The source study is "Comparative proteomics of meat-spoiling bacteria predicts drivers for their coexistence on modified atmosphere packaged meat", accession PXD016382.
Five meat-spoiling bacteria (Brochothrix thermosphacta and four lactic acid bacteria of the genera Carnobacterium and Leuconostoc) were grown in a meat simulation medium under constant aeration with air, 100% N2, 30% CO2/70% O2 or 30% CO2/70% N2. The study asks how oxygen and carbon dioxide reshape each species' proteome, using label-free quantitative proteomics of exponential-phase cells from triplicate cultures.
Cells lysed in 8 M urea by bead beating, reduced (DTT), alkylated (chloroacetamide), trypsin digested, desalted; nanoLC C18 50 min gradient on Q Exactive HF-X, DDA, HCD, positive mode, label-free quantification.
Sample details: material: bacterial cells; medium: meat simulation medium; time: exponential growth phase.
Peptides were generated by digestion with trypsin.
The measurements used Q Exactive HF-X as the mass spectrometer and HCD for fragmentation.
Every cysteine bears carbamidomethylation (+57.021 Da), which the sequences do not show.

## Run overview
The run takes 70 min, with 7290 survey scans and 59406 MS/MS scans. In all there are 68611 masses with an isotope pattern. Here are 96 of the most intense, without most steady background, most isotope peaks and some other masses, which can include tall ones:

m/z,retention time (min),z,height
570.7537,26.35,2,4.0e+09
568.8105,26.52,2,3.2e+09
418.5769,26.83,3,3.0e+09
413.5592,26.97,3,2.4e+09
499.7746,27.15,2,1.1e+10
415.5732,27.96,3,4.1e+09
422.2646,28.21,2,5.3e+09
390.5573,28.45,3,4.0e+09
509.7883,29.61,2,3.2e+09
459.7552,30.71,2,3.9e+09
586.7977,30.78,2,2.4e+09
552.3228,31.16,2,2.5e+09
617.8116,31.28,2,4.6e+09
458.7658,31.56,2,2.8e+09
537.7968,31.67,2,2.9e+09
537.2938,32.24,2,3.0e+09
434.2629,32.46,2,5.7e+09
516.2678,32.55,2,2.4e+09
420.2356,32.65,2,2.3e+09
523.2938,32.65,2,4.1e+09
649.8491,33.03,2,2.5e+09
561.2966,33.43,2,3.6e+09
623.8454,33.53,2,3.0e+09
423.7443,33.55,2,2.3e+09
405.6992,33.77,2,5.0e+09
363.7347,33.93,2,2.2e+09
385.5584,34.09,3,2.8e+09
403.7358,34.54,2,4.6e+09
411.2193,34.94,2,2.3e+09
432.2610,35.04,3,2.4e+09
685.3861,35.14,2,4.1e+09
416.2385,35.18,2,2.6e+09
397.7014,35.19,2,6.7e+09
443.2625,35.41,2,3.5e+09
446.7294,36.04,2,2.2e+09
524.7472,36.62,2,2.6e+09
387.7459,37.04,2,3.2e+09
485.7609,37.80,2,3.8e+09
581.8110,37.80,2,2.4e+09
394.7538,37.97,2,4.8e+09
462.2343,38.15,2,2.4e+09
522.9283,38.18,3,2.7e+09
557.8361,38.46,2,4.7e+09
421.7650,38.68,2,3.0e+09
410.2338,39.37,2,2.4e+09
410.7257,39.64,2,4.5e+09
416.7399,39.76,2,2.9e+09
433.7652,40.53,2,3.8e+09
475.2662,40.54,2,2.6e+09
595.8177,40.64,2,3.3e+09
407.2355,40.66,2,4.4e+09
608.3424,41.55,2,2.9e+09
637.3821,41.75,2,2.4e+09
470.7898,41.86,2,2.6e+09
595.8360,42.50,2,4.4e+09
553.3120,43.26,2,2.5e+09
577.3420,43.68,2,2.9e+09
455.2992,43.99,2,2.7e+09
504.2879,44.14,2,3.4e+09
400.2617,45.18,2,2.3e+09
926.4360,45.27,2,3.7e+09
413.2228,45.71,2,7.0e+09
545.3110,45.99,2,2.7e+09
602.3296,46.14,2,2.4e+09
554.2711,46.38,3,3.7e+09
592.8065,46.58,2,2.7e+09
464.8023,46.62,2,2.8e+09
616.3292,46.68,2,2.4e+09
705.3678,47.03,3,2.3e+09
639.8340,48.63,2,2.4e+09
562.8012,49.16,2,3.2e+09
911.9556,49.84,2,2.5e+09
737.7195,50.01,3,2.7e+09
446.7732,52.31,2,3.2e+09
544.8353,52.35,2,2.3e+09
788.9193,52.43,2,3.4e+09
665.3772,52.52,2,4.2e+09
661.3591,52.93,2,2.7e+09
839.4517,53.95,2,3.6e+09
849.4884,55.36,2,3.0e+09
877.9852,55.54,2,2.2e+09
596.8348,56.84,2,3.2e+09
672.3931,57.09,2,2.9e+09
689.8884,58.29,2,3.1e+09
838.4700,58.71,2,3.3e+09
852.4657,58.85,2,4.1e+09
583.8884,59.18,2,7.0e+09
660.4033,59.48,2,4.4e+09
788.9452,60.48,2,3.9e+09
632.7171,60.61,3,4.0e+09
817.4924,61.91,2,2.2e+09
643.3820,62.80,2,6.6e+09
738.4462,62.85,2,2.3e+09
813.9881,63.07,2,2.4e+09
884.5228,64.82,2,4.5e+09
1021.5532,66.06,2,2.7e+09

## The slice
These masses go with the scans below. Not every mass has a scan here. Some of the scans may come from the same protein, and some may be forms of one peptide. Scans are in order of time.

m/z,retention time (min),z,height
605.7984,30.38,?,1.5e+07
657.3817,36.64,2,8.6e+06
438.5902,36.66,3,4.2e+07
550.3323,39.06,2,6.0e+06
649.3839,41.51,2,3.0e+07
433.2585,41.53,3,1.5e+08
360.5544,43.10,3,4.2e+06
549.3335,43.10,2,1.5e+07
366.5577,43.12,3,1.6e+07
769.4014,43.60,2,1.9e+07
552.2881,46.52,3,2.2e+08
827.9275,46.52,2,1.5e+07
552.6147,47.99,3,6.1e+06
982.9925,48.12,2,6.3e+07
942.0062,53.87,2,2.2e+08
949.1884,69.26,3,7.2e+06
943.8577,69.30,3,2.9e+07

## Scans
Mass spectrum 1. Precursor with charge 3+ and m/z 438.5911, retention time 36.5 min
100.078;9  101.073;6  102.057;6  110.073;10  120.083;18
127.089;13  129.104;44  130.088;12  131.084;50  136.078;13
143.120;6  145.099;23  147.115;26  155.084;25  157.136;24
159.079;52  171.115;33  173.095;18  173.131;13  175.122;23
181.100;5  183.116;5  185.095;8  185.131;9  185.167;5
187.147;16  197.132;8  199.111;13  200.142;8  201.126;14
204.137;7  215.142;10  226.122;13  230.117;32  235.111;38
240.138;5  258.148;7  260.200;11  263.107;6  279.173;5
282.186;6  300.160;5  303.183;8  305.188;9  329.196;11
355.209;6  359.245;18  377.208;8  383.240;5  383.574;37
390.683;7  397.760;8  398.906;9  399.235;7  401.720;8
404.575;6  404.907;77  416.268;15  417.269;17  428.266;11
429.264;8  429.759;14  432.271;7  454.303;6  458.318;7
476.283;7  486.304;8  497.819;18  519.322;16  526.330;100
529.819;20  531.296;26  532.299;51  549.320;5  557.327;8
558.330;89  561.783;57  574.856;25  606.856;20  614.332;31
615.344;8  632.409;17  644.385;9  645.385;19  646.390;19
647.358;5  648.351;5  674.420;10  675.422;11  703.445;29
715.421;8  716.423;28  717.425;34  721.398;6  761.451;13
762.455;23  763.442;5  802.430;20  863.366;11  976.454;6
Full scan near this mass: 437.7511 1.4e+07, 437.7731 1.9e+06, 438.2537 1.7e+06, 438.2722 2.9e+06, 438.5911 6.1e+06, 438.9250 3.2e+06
Best candidate: TPGSIVAIRPM(ox)R (prob. 90%)
Source protein: Cell shape-determining protein MreB (mbl, A0A1D2JY36)
Annotated peaks: {"y1": 175.122, "y7^2": 429.759, "y8^2": 486.304, "y9^2": 529.819, "y10^2": 558.330, "y11^2": 606.856, "y11^3": 404.907, "b2": 199.111, "y7-CH4SO^2": 397.760, "y8-CH4SO^2": 454.303, "y9-CH4SO^2": 497.819, "y10-CH4SO^2": 526.330, "y10-H2O^2": 549.320, "y11-CH4SO^2": 574.856, "b2-H2O": 181.100, "a2": 171.115}
Probably mixed in: SAAIDLAGR, charge 2, m/z 437.25; its peaks: b2 159.079, b3 230.117, y3 303.183, y4 416.268, y5 531.296, y6 644.385, y7 715.421

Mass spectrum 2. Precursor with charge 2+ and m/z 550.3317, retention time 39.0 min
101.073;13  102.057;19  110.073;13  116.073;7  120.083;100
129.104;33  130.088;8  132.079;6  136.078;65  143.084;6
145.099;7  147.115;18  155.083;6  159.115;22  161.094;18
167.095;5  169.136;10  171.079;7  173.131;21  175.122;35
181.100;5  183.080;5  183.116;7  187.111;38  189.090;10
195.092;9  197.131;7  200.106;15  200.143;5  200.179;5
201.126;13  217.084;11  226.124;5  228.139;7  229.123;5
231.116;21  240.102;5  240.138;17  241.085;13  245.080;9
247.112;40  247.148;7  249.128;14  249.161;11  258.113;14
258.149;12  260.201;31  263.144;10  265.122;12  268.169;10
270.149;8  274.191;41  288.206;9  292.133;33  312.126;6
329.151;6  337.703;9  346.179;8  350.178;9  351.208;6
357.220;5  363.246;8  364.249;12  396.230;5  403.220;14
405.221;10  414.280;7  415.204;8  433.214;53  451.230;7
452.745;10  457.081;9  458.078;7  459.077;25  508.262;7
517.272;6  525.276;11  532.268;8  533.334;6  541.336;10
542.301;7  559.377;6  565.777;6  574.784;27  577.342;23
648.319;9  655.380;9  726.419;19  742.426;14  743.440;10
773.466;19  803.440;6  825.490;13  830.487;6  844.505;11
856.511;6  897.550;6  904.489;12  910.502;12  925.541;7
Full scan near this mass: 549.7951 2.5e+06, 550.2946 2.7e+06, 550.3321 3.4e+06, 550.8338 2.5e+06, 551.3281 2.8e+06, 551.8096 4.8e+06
Best candidate: GSIVAIRPMR (prob. 60%); anything else (prob. 40%)
Source protein: Cell shape-determining protein MreB (mbl, A0A1D2JY36), if the peptide is right
Annotated peaks: {"y1": 175.122, "y3": 403.220, "y6": 743.440, "b3": 258.149, "b4": 357.220, "b6": 541.336, "b9": 925.541, "y4-NH3": 542.301, "y5-NH3": 655.380, "y6-NH3": 726.419, "y7-NH3": 825.490, "b3-H2O": 240.138, "a9": 897.550}

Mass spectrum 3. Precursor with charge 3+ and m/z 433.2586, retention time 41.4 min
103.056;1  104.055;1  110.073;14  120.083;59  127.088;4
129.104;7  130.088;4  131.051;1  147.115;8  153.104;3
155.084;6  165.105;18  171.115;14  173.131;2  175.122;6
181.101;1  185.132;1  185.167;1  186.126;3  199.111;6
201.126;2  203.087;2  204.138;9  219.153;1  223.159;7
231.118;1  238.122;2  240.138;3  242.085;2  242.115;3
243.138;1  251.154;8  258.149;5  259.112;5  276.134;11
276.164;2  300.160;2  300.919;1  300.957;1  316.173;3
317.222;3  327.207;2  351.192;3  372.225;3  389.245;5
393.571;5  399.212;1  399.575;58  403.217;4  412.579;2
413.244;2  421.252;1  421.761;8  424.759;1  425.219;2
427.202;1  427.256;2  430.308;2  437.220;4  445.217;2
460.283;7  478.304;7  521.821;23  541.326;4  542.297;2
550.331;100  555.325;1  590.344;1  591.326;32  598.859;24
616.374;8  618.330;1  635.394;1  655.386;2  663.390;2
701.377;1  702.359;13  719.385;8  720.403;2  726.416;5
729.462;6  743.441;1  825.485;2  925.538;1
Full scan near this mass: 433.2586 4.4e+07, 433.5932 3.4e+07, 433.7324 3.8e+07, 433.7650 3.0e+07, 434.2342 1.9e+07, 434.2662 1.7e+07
Compared with scan 1, this peptide measures about 16.00 Da lighter. Shared peaks include scan 1's b2 and y1. Shifted by that mass, divided by the ion's charge: scan 1's y7^2 to 421.761, y8^2 to 478.304, y9^2 to 521.821, y10^2 to 550.331, y11^2 to 598.859.
Best candidate: TPGSIVAIRPMR (prob. 99%)
Source protein: Cell shape-determining protein MreB (mbl, A0A1D2JY36)
Annotated peaks: {"y1": 175.122, "y3": 403.217, "y6": 743.441, "y6^2": 372.225, "y7^2": 421.761, "y8^2": 478.304, "y9^2": 521.821, "y10^2": 550.331, "y11^2": 598.859, "y11^3": 399.575, "b2": 199.111, "b6": 555.325, "y4-NH3": 542.297, "y5-NH3": 655.386, "y6-NH3": 726.416, "y7-NH3": 825.485, "y7-NH3^2": 413.244, "y10-H2O^2": 541.326, "y11-NH3^2": 590.344, "b2-H2O": 181.101, "b3-H2O": 238.122, "a2": 171.115, "parent-H2O^3": 427.256, "internal GSI-H2O": 240.138, "internal PGS": 242.115, "internal GSI": 258.149, "imm. M": 104.055}
Probably mixed in: HLADLLGK, charge 2, m/z 433.76; its peaks: y1 147.115, y2 204.138, b2 251.154, y3 317.222, y4 430.308, b4 437.220, y6 616.374, b6 663.390, y7 729.462

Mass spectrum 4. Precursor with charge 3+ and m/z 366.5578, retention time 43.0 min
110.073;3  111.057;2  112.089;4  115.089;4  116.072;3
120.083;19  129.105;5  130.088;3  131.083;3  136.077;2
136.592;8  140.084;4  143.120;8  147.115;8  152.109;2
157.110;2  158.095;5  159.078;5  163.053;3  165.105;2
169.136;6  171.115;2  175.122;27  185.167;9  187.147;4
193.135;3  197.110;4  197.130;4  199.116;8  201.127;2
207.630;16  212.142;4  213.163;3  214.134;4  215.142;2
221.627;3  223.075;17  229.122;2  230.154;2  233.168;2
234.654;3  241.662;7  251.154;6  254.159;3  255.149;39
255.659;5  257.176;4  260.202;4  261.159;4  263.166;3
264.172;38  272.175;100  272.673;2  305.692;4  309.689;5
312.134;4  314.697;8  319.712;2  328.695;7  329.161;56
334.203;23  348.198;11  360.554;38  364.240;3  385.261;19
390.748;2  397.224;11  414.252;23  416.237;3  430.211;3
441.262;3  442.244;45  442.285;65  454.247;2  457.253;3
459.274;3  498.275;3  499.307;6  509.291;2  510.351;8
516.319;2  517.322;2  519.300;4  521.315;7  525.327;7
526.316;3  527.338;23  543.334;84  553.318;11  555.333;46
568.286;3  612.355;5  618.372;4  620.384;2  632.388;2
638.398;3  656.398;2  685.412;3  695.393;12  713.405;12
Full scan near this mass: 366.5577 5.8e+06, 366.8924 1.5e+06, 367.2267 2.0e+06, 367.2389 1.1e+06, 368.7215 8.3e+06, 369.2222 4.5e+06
Best candidate: GRDLLTGLPR (prob. 99%)
Source protein: Cell shape-determining protein MreB (mbl, A0A1D2JY36)
Annotated peaks: {"y1": 175.122, "y2": 272.175, "y2^2": 136.592, "y3": 385.261, "y3^2": 193.135, "y4": 442.285, "y5": 543.334, "b2": 214.134, "b3": 329.161, "b4": 442.244, "b4^2": 221.627, "b5": 555.333, "b6^2": 328.695, "b7": 713.405, "y1-H2O": 157.110, "y1-NH3": 158.095, "y2-NH3": 255.149, "y5-H2O": 525.327, "y5-H2O^2": 263.166, "b3-NH3": 312.134, "b7-H2O": 695.393, "b7-H2O^2": 348.198, "a4": 414.252, "a5": 527.338, "a7": 685.412, "parent-H2O^3": 360.554, "internal TG-CO": 131.083, "internal GL-CO": 143.120, "internal TG": 159.078, "internal GL": 171.115, "internal LT-CO": 187.147, "internal LT-H2O": 197.130, "internal DL-CO": 201.127, "internal LT": 215.142, "internal DL": 229.122, "imm. R-NH3": 112.089}

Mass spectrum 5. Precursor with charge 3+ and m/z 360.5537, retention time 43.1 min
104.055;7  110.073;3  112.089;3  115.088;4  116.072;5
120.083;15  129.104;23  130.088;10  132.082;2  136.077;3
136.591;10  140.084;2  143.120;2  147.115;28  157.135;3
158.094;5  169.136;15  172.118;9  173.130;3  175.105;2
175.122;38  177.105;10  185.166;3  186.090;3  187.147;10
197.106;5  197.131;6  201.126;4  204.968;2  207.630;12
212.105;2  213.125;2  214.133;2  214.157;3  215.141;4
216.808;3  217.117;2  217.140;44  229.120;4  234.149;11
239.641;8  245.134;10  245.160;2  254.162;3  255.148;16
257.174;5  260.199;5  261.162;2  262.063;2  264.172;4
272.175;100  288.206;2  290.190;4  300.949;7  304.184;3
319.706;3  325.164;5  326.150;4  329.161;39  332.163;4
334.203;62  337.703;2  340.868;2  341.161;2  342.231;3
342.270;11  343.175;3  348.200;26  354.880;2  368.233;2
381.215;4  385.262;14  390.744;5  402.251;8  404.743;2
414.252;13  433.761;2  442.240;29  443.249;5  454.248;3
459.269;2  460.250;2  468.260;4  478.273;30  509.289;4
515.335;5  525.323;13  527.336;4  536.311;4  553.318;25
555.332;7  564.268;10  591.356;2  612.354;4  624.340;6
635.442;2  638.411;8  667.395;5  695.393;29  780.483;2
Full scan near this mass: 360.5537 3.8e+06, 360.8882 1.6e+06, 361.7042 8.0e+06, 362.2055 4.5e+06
Relative to scan 4, the neutral mass is about 18.01 Da lighter. Shared peaks include scan 4's b2, b3, b5, y1, y2, y2^2 and y3. Shifted by that mass: scan 4's b7 to 695.393, y5 to 525.323.
Best candidate: GRDLLT(-h2o)GLPR (prob. 85%); anything else (prob. 15%)
Source protein: Cell shape-determining protein MreB (mbl, A0A1D2JY36)
Annotated peaks: {"y1": 175.122, "y2": 272.175, "y2^2": 136.591, "y3": 385.262, "y5": 525.323, "y6": 638.411, "y6^2": 319.706, "y8^2": 433.761, "b2": 214.133, "b3": 329.161, "b5": 555.332, "b7": 695.393, "b7^2": 348.200, "b8^2": 404.743, "y1-NH3": 158.094, "y2-NH3": 255.148, "y3-NH3": 368.233, "y5-H2O^2": 254.162, "b2-NH3": 197.106, "a5": 527.336, "a7": 667.395, "parent-NH3^3": 354.880, "imm. R-NH3": 112.089}

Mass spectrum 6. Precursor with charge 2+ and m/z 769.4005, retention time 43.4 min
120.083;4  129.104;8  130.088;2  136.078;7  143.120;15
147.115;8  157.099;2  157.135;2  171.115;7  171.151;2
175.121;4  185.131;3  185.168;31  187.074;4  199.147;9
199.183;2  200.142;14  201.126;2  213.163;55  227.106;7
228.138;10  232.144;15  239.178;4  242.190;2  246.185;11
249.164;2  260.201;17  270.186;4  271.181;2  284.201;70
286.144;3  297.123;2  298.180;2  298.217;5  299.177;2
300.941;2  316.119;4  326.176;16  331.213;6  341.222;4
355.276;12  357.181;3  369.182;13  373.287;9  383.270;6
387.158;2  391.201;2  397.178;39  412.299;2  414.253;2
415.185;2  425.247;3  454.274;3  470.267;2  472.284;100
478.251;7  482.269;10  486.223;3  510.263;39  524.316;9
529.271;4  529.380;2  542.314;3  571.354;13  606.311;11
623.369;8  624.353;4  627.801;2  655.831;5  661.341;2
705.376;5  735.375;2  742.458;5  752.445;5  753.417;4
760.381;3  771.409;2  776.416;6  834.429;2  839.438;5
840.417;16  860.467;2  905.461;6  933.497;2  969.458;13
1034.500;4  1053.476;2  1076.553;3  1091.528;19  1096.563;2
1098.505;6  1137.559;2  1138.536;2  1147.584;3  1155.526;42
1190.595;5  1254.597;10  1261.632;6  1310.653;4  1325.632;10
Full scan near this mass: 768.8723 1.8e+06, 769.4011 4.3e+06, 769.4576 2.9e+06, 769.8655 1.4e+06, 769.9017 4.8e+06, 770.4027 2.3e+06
Best candidate: VLAVGEEAYQM(ox)VGR (prob. 99%)
Source protein: Cell shape-determining protein MreB (mbl, A0A1D2JY36)
Annotated peaks: {"y1": 175.121, "y2": 232.144, "y3": 331.213, "y4": 478.251, "y5": 606.311, "y7": 840.417, "y8": 969.458, "y9": 1098.505, "y10": 1155.526, "y11": 1254.597, "y11^2": 627.801, "y12": 1325.632, "b2": 213.163, "b3": 284.201, "b4": 383.270, "y4-CH4SO": 414.253, "y5-CH4SO": 542.314, "y6-CH4SO": 705.376, "y7-CH4SO": 776.416, "y8-CH4SO": 905.461, "y9-CH4SO": 1034.500, "y10-CH4SO": 1091.528, "y11-CH4SO": 1190.595, "y12-CH4SO": 1261.632, "a2": 185.168, "a4": 355.276, "internal AVG": 228.138, "internal VGE": 286.144, "internal GEE": 316.119, "internal LAVG": 341.222, "internal AVGE": 357.181, "internal GEEA": 387.158, "internal VGEE": 415.185, "imm. Y": 136.078}

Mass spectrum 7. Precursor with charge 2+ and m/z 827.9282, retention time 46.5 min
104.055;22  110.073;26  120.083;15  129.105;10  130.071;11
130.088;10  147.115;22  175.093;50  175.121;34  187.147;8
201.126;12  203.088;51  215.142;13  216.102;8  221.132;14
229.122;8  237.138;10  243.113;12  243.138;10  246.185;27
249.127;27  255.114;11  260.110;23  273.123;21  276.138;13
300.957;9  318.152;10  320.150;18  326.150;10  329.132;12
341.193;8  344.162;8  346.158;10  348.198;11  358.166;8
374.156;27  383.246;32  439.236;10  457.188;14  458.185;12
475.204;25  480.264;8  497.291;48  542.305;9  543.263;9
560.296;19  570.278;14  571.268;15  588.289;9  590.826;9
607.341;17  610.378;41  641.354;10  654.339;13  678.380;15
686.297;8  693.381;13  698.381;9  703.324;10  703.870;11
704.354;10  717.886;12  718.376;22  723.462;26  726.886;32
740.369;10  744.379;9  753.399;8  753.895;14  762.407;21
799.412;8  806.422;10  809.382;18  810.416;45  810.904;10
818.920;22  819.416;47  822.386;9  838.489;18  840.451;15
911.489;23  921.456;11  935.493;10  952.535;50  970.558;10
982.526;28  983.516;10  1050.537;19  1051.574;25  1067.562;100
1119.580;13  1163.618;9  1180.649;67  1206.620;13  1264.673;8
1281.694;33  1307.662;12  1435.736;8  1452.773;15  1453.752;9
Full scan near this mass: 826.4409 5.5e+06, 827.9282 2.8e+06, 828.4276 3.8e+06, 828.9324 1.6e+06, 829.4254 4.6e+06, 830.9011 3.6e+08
Best candidate: MAGNTLDNDILNHVK (prob. 99%)
Source protein: Cell shape-determining protein MreB (mbl, A0A1D2JY36)
Annotated peaks: {"y1": 147.115, "y2": 246.185, "y3": 383.246, "y4": 497.291, "y5": 610.378, "y6": 723.462, "y7": 838.489, "y8": 952.535, "y9": 1067.562, "y10": 1180.649, "y10^2": 590.826, "y11": 1281.694, "y11^2": 641.354, "y12^2": 698.381, "y13": 1452.773, "y13^2": 726.886, "y14^2": 762.407, "b2": 203.088, "b3": 260.110, "b4": 374.156, "b5": 475.204, "b6": 588.289, "b7": 703.324, "y1-H2O": 129.105, "y1-NH3": 130.088, "y4-NH3": 480.264, "y9-NH3": 1050.537, "y10-NH3": 1163.618, "y11-NH3": 1264.673, "y13-NH3": 1435.736, "y13-H2O^2": 717.886, "y13-NH3^2": 718.376, "y14-H2O^2": 753.399, "y14-NH3^2": 753.895, "b6-H2O": 570.278, "b6-NH3": 571.268, "b7-NH3": 686.297, "a2": 175.093, "a4": 346.158, "a6": 560.296, "parent-H2O^2": 818.920, "parent-NH3^2": 819.416, "internal TL-CO": 187.147, "internal LD-CO": 201.126, "internal TL": 215.142, "internal NT": 216.102, "internal LD": 229.122, "internal HV": 237.138, "internal AGN": 243.113, "internal GNT-H2O": 255.114, "internal GNT": 273.123, "internal AGNT": 344.162, "imm. M": 104.055, "imm. H": 110.073}

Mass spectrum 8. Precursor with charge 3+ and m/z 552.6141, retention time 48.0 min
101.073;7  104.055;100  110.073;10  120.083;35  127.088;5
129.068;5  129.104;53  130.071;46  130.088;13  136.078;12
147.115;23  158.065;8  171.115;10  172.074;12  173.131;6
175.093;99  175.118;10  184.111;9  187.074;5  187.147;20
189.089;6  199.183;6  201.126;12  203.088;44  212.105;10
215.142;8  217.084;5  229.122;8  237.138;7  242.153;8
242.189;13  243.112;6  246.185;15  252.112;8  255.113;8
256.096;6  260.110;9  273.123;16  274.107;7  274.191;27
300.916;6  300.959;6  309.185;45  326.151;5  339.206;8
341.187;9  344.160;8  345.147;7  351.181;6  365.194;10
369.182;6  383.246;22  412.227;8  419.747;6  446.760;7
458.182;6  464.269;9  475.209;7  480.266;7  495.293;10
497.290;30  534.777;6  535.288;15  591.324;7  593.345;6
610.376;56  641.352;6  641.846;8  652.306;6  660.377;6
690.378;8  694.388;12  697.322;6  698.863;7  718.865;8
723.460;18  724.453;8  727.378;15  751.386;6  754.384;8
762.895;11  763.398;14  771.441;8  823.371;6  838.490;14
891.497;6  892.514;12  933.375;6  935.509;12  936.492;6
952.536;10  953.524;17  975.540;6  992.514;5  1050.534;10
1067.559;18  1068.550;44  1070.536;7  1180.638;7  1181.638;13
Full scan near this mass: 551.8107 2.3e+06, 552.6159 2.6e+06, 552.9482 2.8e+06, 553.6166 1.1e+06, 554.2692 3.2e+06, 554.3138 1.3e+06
Compared with scan 7, the neutral mass is about 0.98 Da heavier. The peaks in common include that scan's b5, y1, y2, y3, y4, y5, y6 and y7. Moved by the same mass, divided by the ion's charge: that scan's y8 to 953.524, y9 to 1068.550, y10 to 1181.638, y10^2 to 591.324, y11^2 to 641.846.
Best candidate: MAGNTLDN(deam)DILNHVK (prob. 99%)
Source protein: Cell shape-determining protein MreB (mbl, A0A1D2JY36)
Annotated peaks: {"y1": 147.115, "y2": 246.185, "y3": 383.246, "y4": 497.290, "y5": 610.376, "y6": 723.460, "y7": 838.490, "y7^2": 419.747, "y8": 953.524, "y9": 1068.550, "y9^2": 534.777, "y10": 1181.638, "y10^2": 591.324, "y11^2": 641.846, "y12^2": 698.863, "y13^2": 727.378, "y14^2": 762.895, "b2": 203.088, "b3": 260.110, "b5": 475.209, "b9": 933.375, "y1-H2O": 129.104, "y1-NH3": 130.088, "y4-NH3": 480.266, "y5-NH3": 593.345, "y8-H2O": 935.509, "y8-NH3": 936.492, "y9-H2O": 1050.534, "y13-NH3^2": 718.865, "y14-NH3^2": 754.384, "b5-NH3": 458.182, "b13-NH3^2": 697.322, "a2": 175.093, "internal AG-CO": 101.073, "internal AG": 129.068, "internal GN": 172.074, "internal TL-CO": 187.147, "internal LD-CO": 201.126, "internal TL": 215.142, "internal LD": 229.122, "internal HV": 237.138, "internal AGN": 243.112, "internal NH": 252.112, "internal GNT-H2O": 255.113, "internal GNT": 273.123, "internal AGNT": 344.160, "internal NHV": 351.181, "internal LNHV": 464.269, "imm. M": 104.055, "imm. H": 110.073, "y14^2+i": 763.398}

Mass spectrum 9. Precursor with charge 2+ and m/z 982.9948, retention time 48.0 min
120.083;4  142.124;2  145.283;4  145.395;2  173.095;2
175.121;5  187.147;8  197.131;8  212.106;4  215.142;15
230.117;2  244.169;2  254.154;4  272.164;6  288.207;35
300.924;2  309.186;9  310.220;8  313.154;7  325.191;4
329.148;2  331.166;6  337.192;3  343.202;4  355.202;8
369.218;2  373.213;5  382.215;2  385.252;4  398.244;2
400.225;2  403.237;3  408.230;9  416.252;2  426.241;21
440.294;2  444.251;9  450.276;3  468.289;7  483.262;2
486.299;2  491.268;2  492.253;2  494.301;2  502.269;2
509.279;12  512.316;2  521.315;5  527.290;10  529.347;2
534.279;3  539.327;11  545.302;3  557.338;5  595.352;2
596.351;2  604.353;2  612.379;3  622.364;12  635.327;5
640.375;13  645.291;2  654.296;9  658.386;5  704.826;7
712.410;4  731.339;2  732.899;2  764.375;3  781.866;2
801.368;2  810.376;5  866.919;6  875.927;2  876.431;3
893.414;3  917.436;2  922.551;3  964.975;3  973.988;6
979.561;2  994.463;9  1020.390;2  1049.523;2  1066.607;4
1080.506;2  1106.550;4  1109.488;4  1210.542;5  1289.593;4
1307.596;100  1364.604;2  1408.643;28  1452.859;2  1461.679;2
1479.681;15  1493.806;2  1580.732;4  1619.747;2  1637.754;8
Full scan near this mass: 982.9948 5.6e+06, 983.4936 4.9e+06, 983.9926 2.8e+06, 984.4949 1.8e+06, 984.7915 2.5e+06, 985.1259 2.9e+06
Best candidate: ITIGTATPTDTEETMDIR (prob. 99%)
Source protein: Cell shape-determining protein MreB (mbl, A0A1D2JY36)
Annotated peaks: {"y1": 175.121, "y2": 288.207, "y3": 403.237, "y4": 534.279, "y5": 635.327, "y6": 764.375, "y7": 893.414, "y8": 994.463, "y9": 1109.488, "y10": 1210.542, "y11": 1307.596, "y11^2": 654.296, "y12": 1408.643, "y12^2": 704.826, "y13": 1479.681, "y14": 1580.732, "y15": 1637.754, "y16^2": 875.927, "b2": 215.142, "b4": 385.252, "b5": 486.299, "b6": 557.338, "b7": 658.386, "y11-H2O": 1289.593, "y11-H2O^2": 645.291, "y13-H2O": 1461.679, "y13-H2O^2": 731.339, "y14-H2O^2": 781.866, "y15-H2O": 1619.747, "y15-H2O^2": 810.376, "y16-H2O^2": 866.919, "y17-H2O^2": 917.436, "b2-H2O": 197.131, "b3-H2O": 310.220, "b5-H2O": 468.289, "b6-H2O": 539.327, "b7-H2O": 640.375, "a2": 187.147, "parent-H2O^2": 973.988, "internal TA": 173.095, "internal GTA-H2O": 212.106, "internal GTA": 230.117, "internal TIG-H2O": 254.154, "internal TIG": 272.164, "internal GTAT": 331.166, "internal IGTA": 343.202, "internal TIGT": 373.213, "y16^2+i": 876.431}

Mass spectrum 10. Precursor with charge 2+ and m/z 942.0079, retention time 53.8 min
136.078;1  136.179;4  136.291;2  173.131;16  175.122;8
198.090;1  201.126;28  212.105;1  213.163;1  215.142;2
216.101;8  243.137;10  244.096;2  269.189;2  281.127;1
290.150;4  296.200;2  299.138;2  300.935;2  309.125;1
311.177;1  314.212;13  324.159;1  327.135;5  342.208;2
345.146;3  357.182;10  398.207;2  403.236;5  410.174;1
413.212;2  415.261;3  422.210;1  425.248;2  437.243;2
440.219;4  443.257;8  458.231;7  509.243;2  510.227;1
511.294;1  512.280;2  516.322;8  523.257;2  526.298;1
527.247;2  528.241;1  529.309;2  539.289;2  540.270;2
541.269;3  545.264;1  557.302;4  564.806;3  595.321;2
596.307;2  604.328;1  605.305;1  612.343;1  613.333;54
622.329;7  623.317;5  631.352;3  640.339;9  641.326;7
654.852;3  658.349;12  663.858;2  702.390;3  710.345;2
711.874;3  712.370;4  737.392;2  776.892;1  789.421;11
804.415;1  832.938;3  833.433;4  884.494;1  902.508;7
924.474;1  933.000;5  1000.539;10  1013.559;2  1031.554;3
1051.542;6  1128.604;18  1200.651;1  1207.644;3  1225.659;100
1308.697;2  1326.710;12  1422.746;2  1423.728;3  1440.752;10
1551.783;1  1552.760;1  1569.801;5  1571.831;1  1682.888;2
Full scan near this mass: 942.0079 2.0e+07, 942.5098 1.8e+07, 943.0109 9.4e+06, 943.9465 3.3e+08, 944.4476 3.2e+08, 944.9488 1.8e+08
Best candidate: TVLENTPPELSADIIDR (prob. 99%)
Source protein: Cell shape-determining protein MreB (mbl, A0A1D2JY36)
Annotated peaks: {"y1": 175.122, "y2": 290.150, "y3": 403.236, "y4": 516.322, "y5": 631.352, "y6": 702.390, "y7": 789.421, "y8": 902.508, "y9": 1031.554, "y10": 1128.604, "y10^2": 564.806, "y11": 1225.659, "y11^2": 613.333, "y12": 1326.710, "y12^2": 663.858, "y13": 1440.752, "y14": 1569.801, "y15": 1682.888, "b2": 201.126, "b3": 314.212, "b4": 443.257, "b5": 557.302, "b6": 658.349, "y8-H2O": 884.494, "y11-H2O": 1207.644, "y11-H2O^2": 604.328, "y12-H2O": 1308.697, "y12-H2O^2": 654.852, "y13-H2O": 1422.746, "y13-NH3": 1423.728, "y13-H2O^2": 711.874, "y13-NH3^2": 712.370, "y14-H2O": 1551.783, "y14-NH3": 1552.760, "y14-NH3^2": 776.892, "y15-H2O^2": 832.938, "y15-NH3^2": 833.433, "b3-H2O": 296.200, "b4-H2O": 425.248, "b5-H2O": 539.289, "b5-NH3": 540.270, "b6-H2O": 640.339, "b6-NH3": 641.326, "b7-H2O": 737.392, "a2": 173.131, "a4": 415.261, "a5": 529.309, "parent-H2O^2": 933.000, "internal NT-H2O": 198.090, "internal VL": 213.163, "internal LE-CO": 215.142, "internal NT": 216.101, "internal LE": 243.137, "internal EN": 244.096, "internal PPE": 324.159, "internal ENT-H2O": 327.135, "internal VLE": 342.208, "internal ENT": 345.146, "internal LEN": 357.182, "internal PPEL": 437.243, "internal LENT": 458.231, "internal PPELSA": 595.321}

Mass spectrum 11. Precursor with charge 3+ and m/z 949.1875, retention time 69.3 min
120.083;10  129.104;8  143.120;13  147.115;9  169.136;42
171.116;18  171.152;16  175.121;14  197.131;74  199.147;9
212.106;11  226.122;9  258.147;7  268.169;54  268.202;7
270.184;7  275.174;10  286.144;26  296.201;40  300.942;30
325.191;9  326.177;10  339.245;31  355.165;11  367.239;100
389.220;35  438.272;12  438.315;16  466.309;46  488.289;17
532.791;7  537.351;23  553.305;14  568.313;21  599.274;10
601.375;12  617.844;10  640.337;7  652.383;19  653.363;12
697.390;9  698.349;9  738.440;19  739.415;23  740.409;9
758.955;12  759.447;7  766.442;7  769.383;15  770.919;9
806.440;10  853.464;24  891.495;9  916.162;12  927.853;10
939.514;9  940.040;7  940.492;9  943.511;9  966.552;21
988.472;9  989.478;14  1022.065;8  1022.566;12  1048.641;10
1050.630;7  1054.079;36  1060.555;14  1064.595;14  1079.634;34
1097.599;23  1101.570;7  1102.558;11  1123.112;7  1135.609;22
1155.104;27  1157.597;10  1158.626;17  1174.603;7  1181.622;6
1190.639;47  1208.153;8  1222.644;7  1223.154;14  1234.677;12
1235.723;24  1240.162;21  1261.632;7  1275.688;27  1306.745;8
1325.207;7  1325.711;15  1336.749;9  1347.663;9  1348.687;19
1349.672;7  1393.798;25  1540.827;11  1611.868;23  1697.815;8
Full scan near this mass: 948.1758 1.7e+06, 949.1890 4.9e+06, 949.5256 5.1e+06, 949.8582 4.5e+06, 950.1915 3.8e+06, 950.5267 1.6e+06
Best candidate: VPVAVADSPLDAVAM(ox)GTGVLLDHLVNQK (prob. 90%); PVVAVADSPLDAVAM(ox)GTGVLLDHLVNQK (prob. 5%)
These differ by one swap of neighbours.
Source protein: Cell shape-determining protein MreB (mbl, A0A1D2JY36)
Annotated peaks, taking the likeliest candidate: {"y1": 147.115, "y2": 275.174, "y3": 389.220, "y4": 488.289, "y5": 601.375, "y6": 738.440, "y7": 853.464, "y8": 966.552, "y9": 1079.634, "y11": 1235.723, "y13": 1393.798, "y14": 1540.827, "y14^2": 770.919, "y15": 1611.868, "y15^2": 806.440, "y17^2": 891.495, "y20^2": 1054.079, "y21^2": 1097.599, "y22^2": 1155.104, "y23^2": 1190.639, "y24^2": 1240.162, "y25^2": 1275.688, "y26^2": 1325.207, "y27^3": 916.162, "b2": 197.131, "b3": 296.201, "b4": 367.239, "b5": 466.309, "b6": 537.351, "b7": 652.383, "b8": 739.415, "b12": 1135.609, "b13": 1234.677, "y1-H2O": 129.104, "y2-NH3": 258.147, "y18-NH3^2": 940.492, "y22-CH4SO^2": 1123.112, "y23-CH4SO^2": 1158.626, "y23-H2O^2": 1181.622, "a2": 169.136, "a3": 268.202, "a4": 339.245, "a5": 438.315, "parent-CH4SO^3": 927.853, "parent-NH3^3": 943.511, "internal VA-CO": 143.120, "internal VA": 171.116, "internal PVA": 268.169, "internal VAV": 270.184, "internal VAD": 286.144, "internal PLD": 326.177, "internal PVAVAD": 553.305, "y26^2+i": 1325.711}

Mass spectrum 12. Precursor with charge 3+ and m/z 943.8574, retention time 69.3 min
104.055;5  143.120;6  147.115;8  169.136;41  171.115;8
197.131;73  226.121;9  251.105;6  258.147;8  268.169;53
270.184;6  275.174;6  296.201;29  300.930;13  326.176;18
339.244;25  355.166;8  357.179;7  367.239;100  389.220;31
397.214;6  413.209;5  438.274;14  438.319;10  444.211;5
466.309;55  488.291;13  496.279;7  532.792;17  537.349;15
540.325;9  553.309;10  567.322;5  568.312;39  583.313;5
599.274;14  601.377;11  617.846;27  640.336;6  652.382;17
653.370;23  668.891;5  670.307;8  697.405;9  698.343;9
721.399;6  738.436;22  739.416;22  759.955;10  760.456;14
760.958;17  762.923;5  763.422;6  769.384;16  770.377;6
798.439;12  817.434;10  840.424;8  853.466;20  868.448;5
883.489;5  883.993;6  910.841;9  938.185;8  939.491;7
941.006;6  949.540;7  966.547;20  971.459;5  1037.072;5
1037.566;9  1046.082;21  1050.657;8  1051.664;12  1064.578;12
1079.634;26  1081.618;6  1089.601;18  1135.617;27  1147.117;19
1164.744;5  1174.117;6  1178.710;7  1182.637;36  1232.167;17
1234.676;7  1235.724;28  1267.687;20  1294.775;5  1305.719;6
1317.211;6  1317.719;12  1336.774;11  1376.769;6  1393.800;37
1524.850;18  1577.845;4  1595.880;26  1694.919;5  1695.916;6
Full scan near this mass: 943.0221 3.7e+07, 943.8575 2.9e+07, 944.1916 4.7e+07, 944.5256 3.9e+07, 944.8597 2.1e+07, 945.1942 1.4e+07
Compared with scan 11, this peptide measures about 15.99 Da lighter. Shared peaks include that scan's y4, y5, y6, y7, y8, y9, y11 and y13. Moved by the same mass, divided by the ion's charge: that scan's y14 to 1524.850, y14^2 to 762.923, y15 to 1595.880, y15^2 to 798.439, y17^2 to 883.489.
Best candidate: VPVAVADSPLDAVAMGTGVLLDHLVNQK (prob. 55%); PVVAVADSPLDAVAMGTGVLLDHLVNQK (prob. 45%)
These differ by one swap of neighbours.
Source protein: Cell shape-determining protein MreB (mbl, A0A1D2JY36), if the peptide is right
Annotated peaks, taking the likeliest candidate: {"y1": 147.115, "y2": 275.174, "y3": 389.220, "y4": 488.291, "y5": 601.377, "y6": 738.436, "y7": 853.466, "y8": 966.547, "y9": 1079.634, "y9^2": 540.325, "y10": 1178.710, "y11": 1235.724, "y12": 1336.774, "y12^2": 668.891, "y13": 1393.800, "y13^2": 697.405, "y14": 1524.850, "y14^2": 762.923, "y15": 1595.880, "y15^2": 798.439, "y17^2": 883.489, "y18^2": 941.006, "y20^2": 1046.082, "y21^2": 1089.601, "y22^2": 1147.117, "y23^2": 1182.637, "y24^2": 1232.167, "y25^2": 1267.687, "y26^2": 1317.211, "y27^3": 910.841, "b2": 197.131, "b3": 296.201, "b4": 367.239, "b5": 466.309, "b6": 537.349, "b7": 652.382, "b8": 739.416, "b10": 949.540, "b11": 1064.578, "b12": 1135.617, "b13": 1234.676, "b14": 1305.719, "y2-NH3": 258.147, "y13-NH3": 1376.769, "y20-H2O^2": 1037.072, "y20-NH3^2": 1037.566, "y23-NH3^2": 1174.117, "b8-H2O": 721.399, "a2": 169.136, "a4": 339.244, "parent-NH3^3": 938.185, "internal VA-CO": 143.120, "internal VA": 171.115, "internal PVA": 268.169, "internal VAV": 270.184, "internal PLD": 326.176, "internal PLDA": 397.214, "internal DSPL": 413.209, "internal PVAVAD": 553.309, "internal PLDAVA": 567.322, "imm. M": 104.055, "y14^2+i": 763.422, "y17^2+i": 883.993, "y26^2+i": 1317.719}

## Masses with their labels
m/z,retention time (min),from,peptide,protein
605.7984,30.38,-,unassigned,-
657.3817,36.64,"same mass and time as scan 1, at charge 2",TPGSIVAIRPM(ox)R,mbl
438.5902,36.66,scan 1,TPGSIVAIRPM(ox)R,mbl
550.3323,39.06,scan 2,GSIVAIRPMR (uncertain),"mbl, if the peptide is right"
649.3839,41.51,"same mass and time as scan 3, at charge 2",TPGSIVAIRPMR,mbl
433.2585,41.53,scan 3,TPGSIVAIRPMR,mbl
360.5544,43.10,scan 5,GRDLLT(-h2o)GLPR,mbl
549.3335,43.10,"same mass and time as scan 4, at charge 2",GRDLLTGLPR,mbl
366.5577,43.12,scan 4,GRDLLTGLPR,mbl
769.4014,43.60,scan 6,VLAVGEEAYQM(ox)VGR,mbl
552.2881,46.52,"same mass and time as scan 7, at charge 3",MAGNTLDNDILNHVK,mbl
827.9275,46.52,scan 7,MAGNTLDNDILNHVK,mbl
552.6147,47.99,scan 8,MAGNTLDN(deam)DILNHVK,mbl
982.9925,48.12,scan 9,ITIGTATPTDTEETMDIR,mbl
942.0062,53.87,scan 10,TVLENTPPELSADIIDR,mbl
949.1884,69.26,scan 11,VPVAVADSPLDAVAM(ox)GTGVLLDHLVNQK,mbl
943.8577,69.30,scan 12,VPVAVADSPLDAVAMGTGVLLDHLVNQK (uncertain),"mbl, if the peptide is right"

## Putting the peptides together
- Scans 1, 3, 4, 5, 6, 7, 8, 9, 10 and 11: 7 peptides of Cell shape-determining protein MreB (mbl, A0A1D2JY36). These scans cover residues 40-65, 176-190, 207-234, 260-276 and 300-327 of its 327 residues. Scans 2 and 12 may belong here too.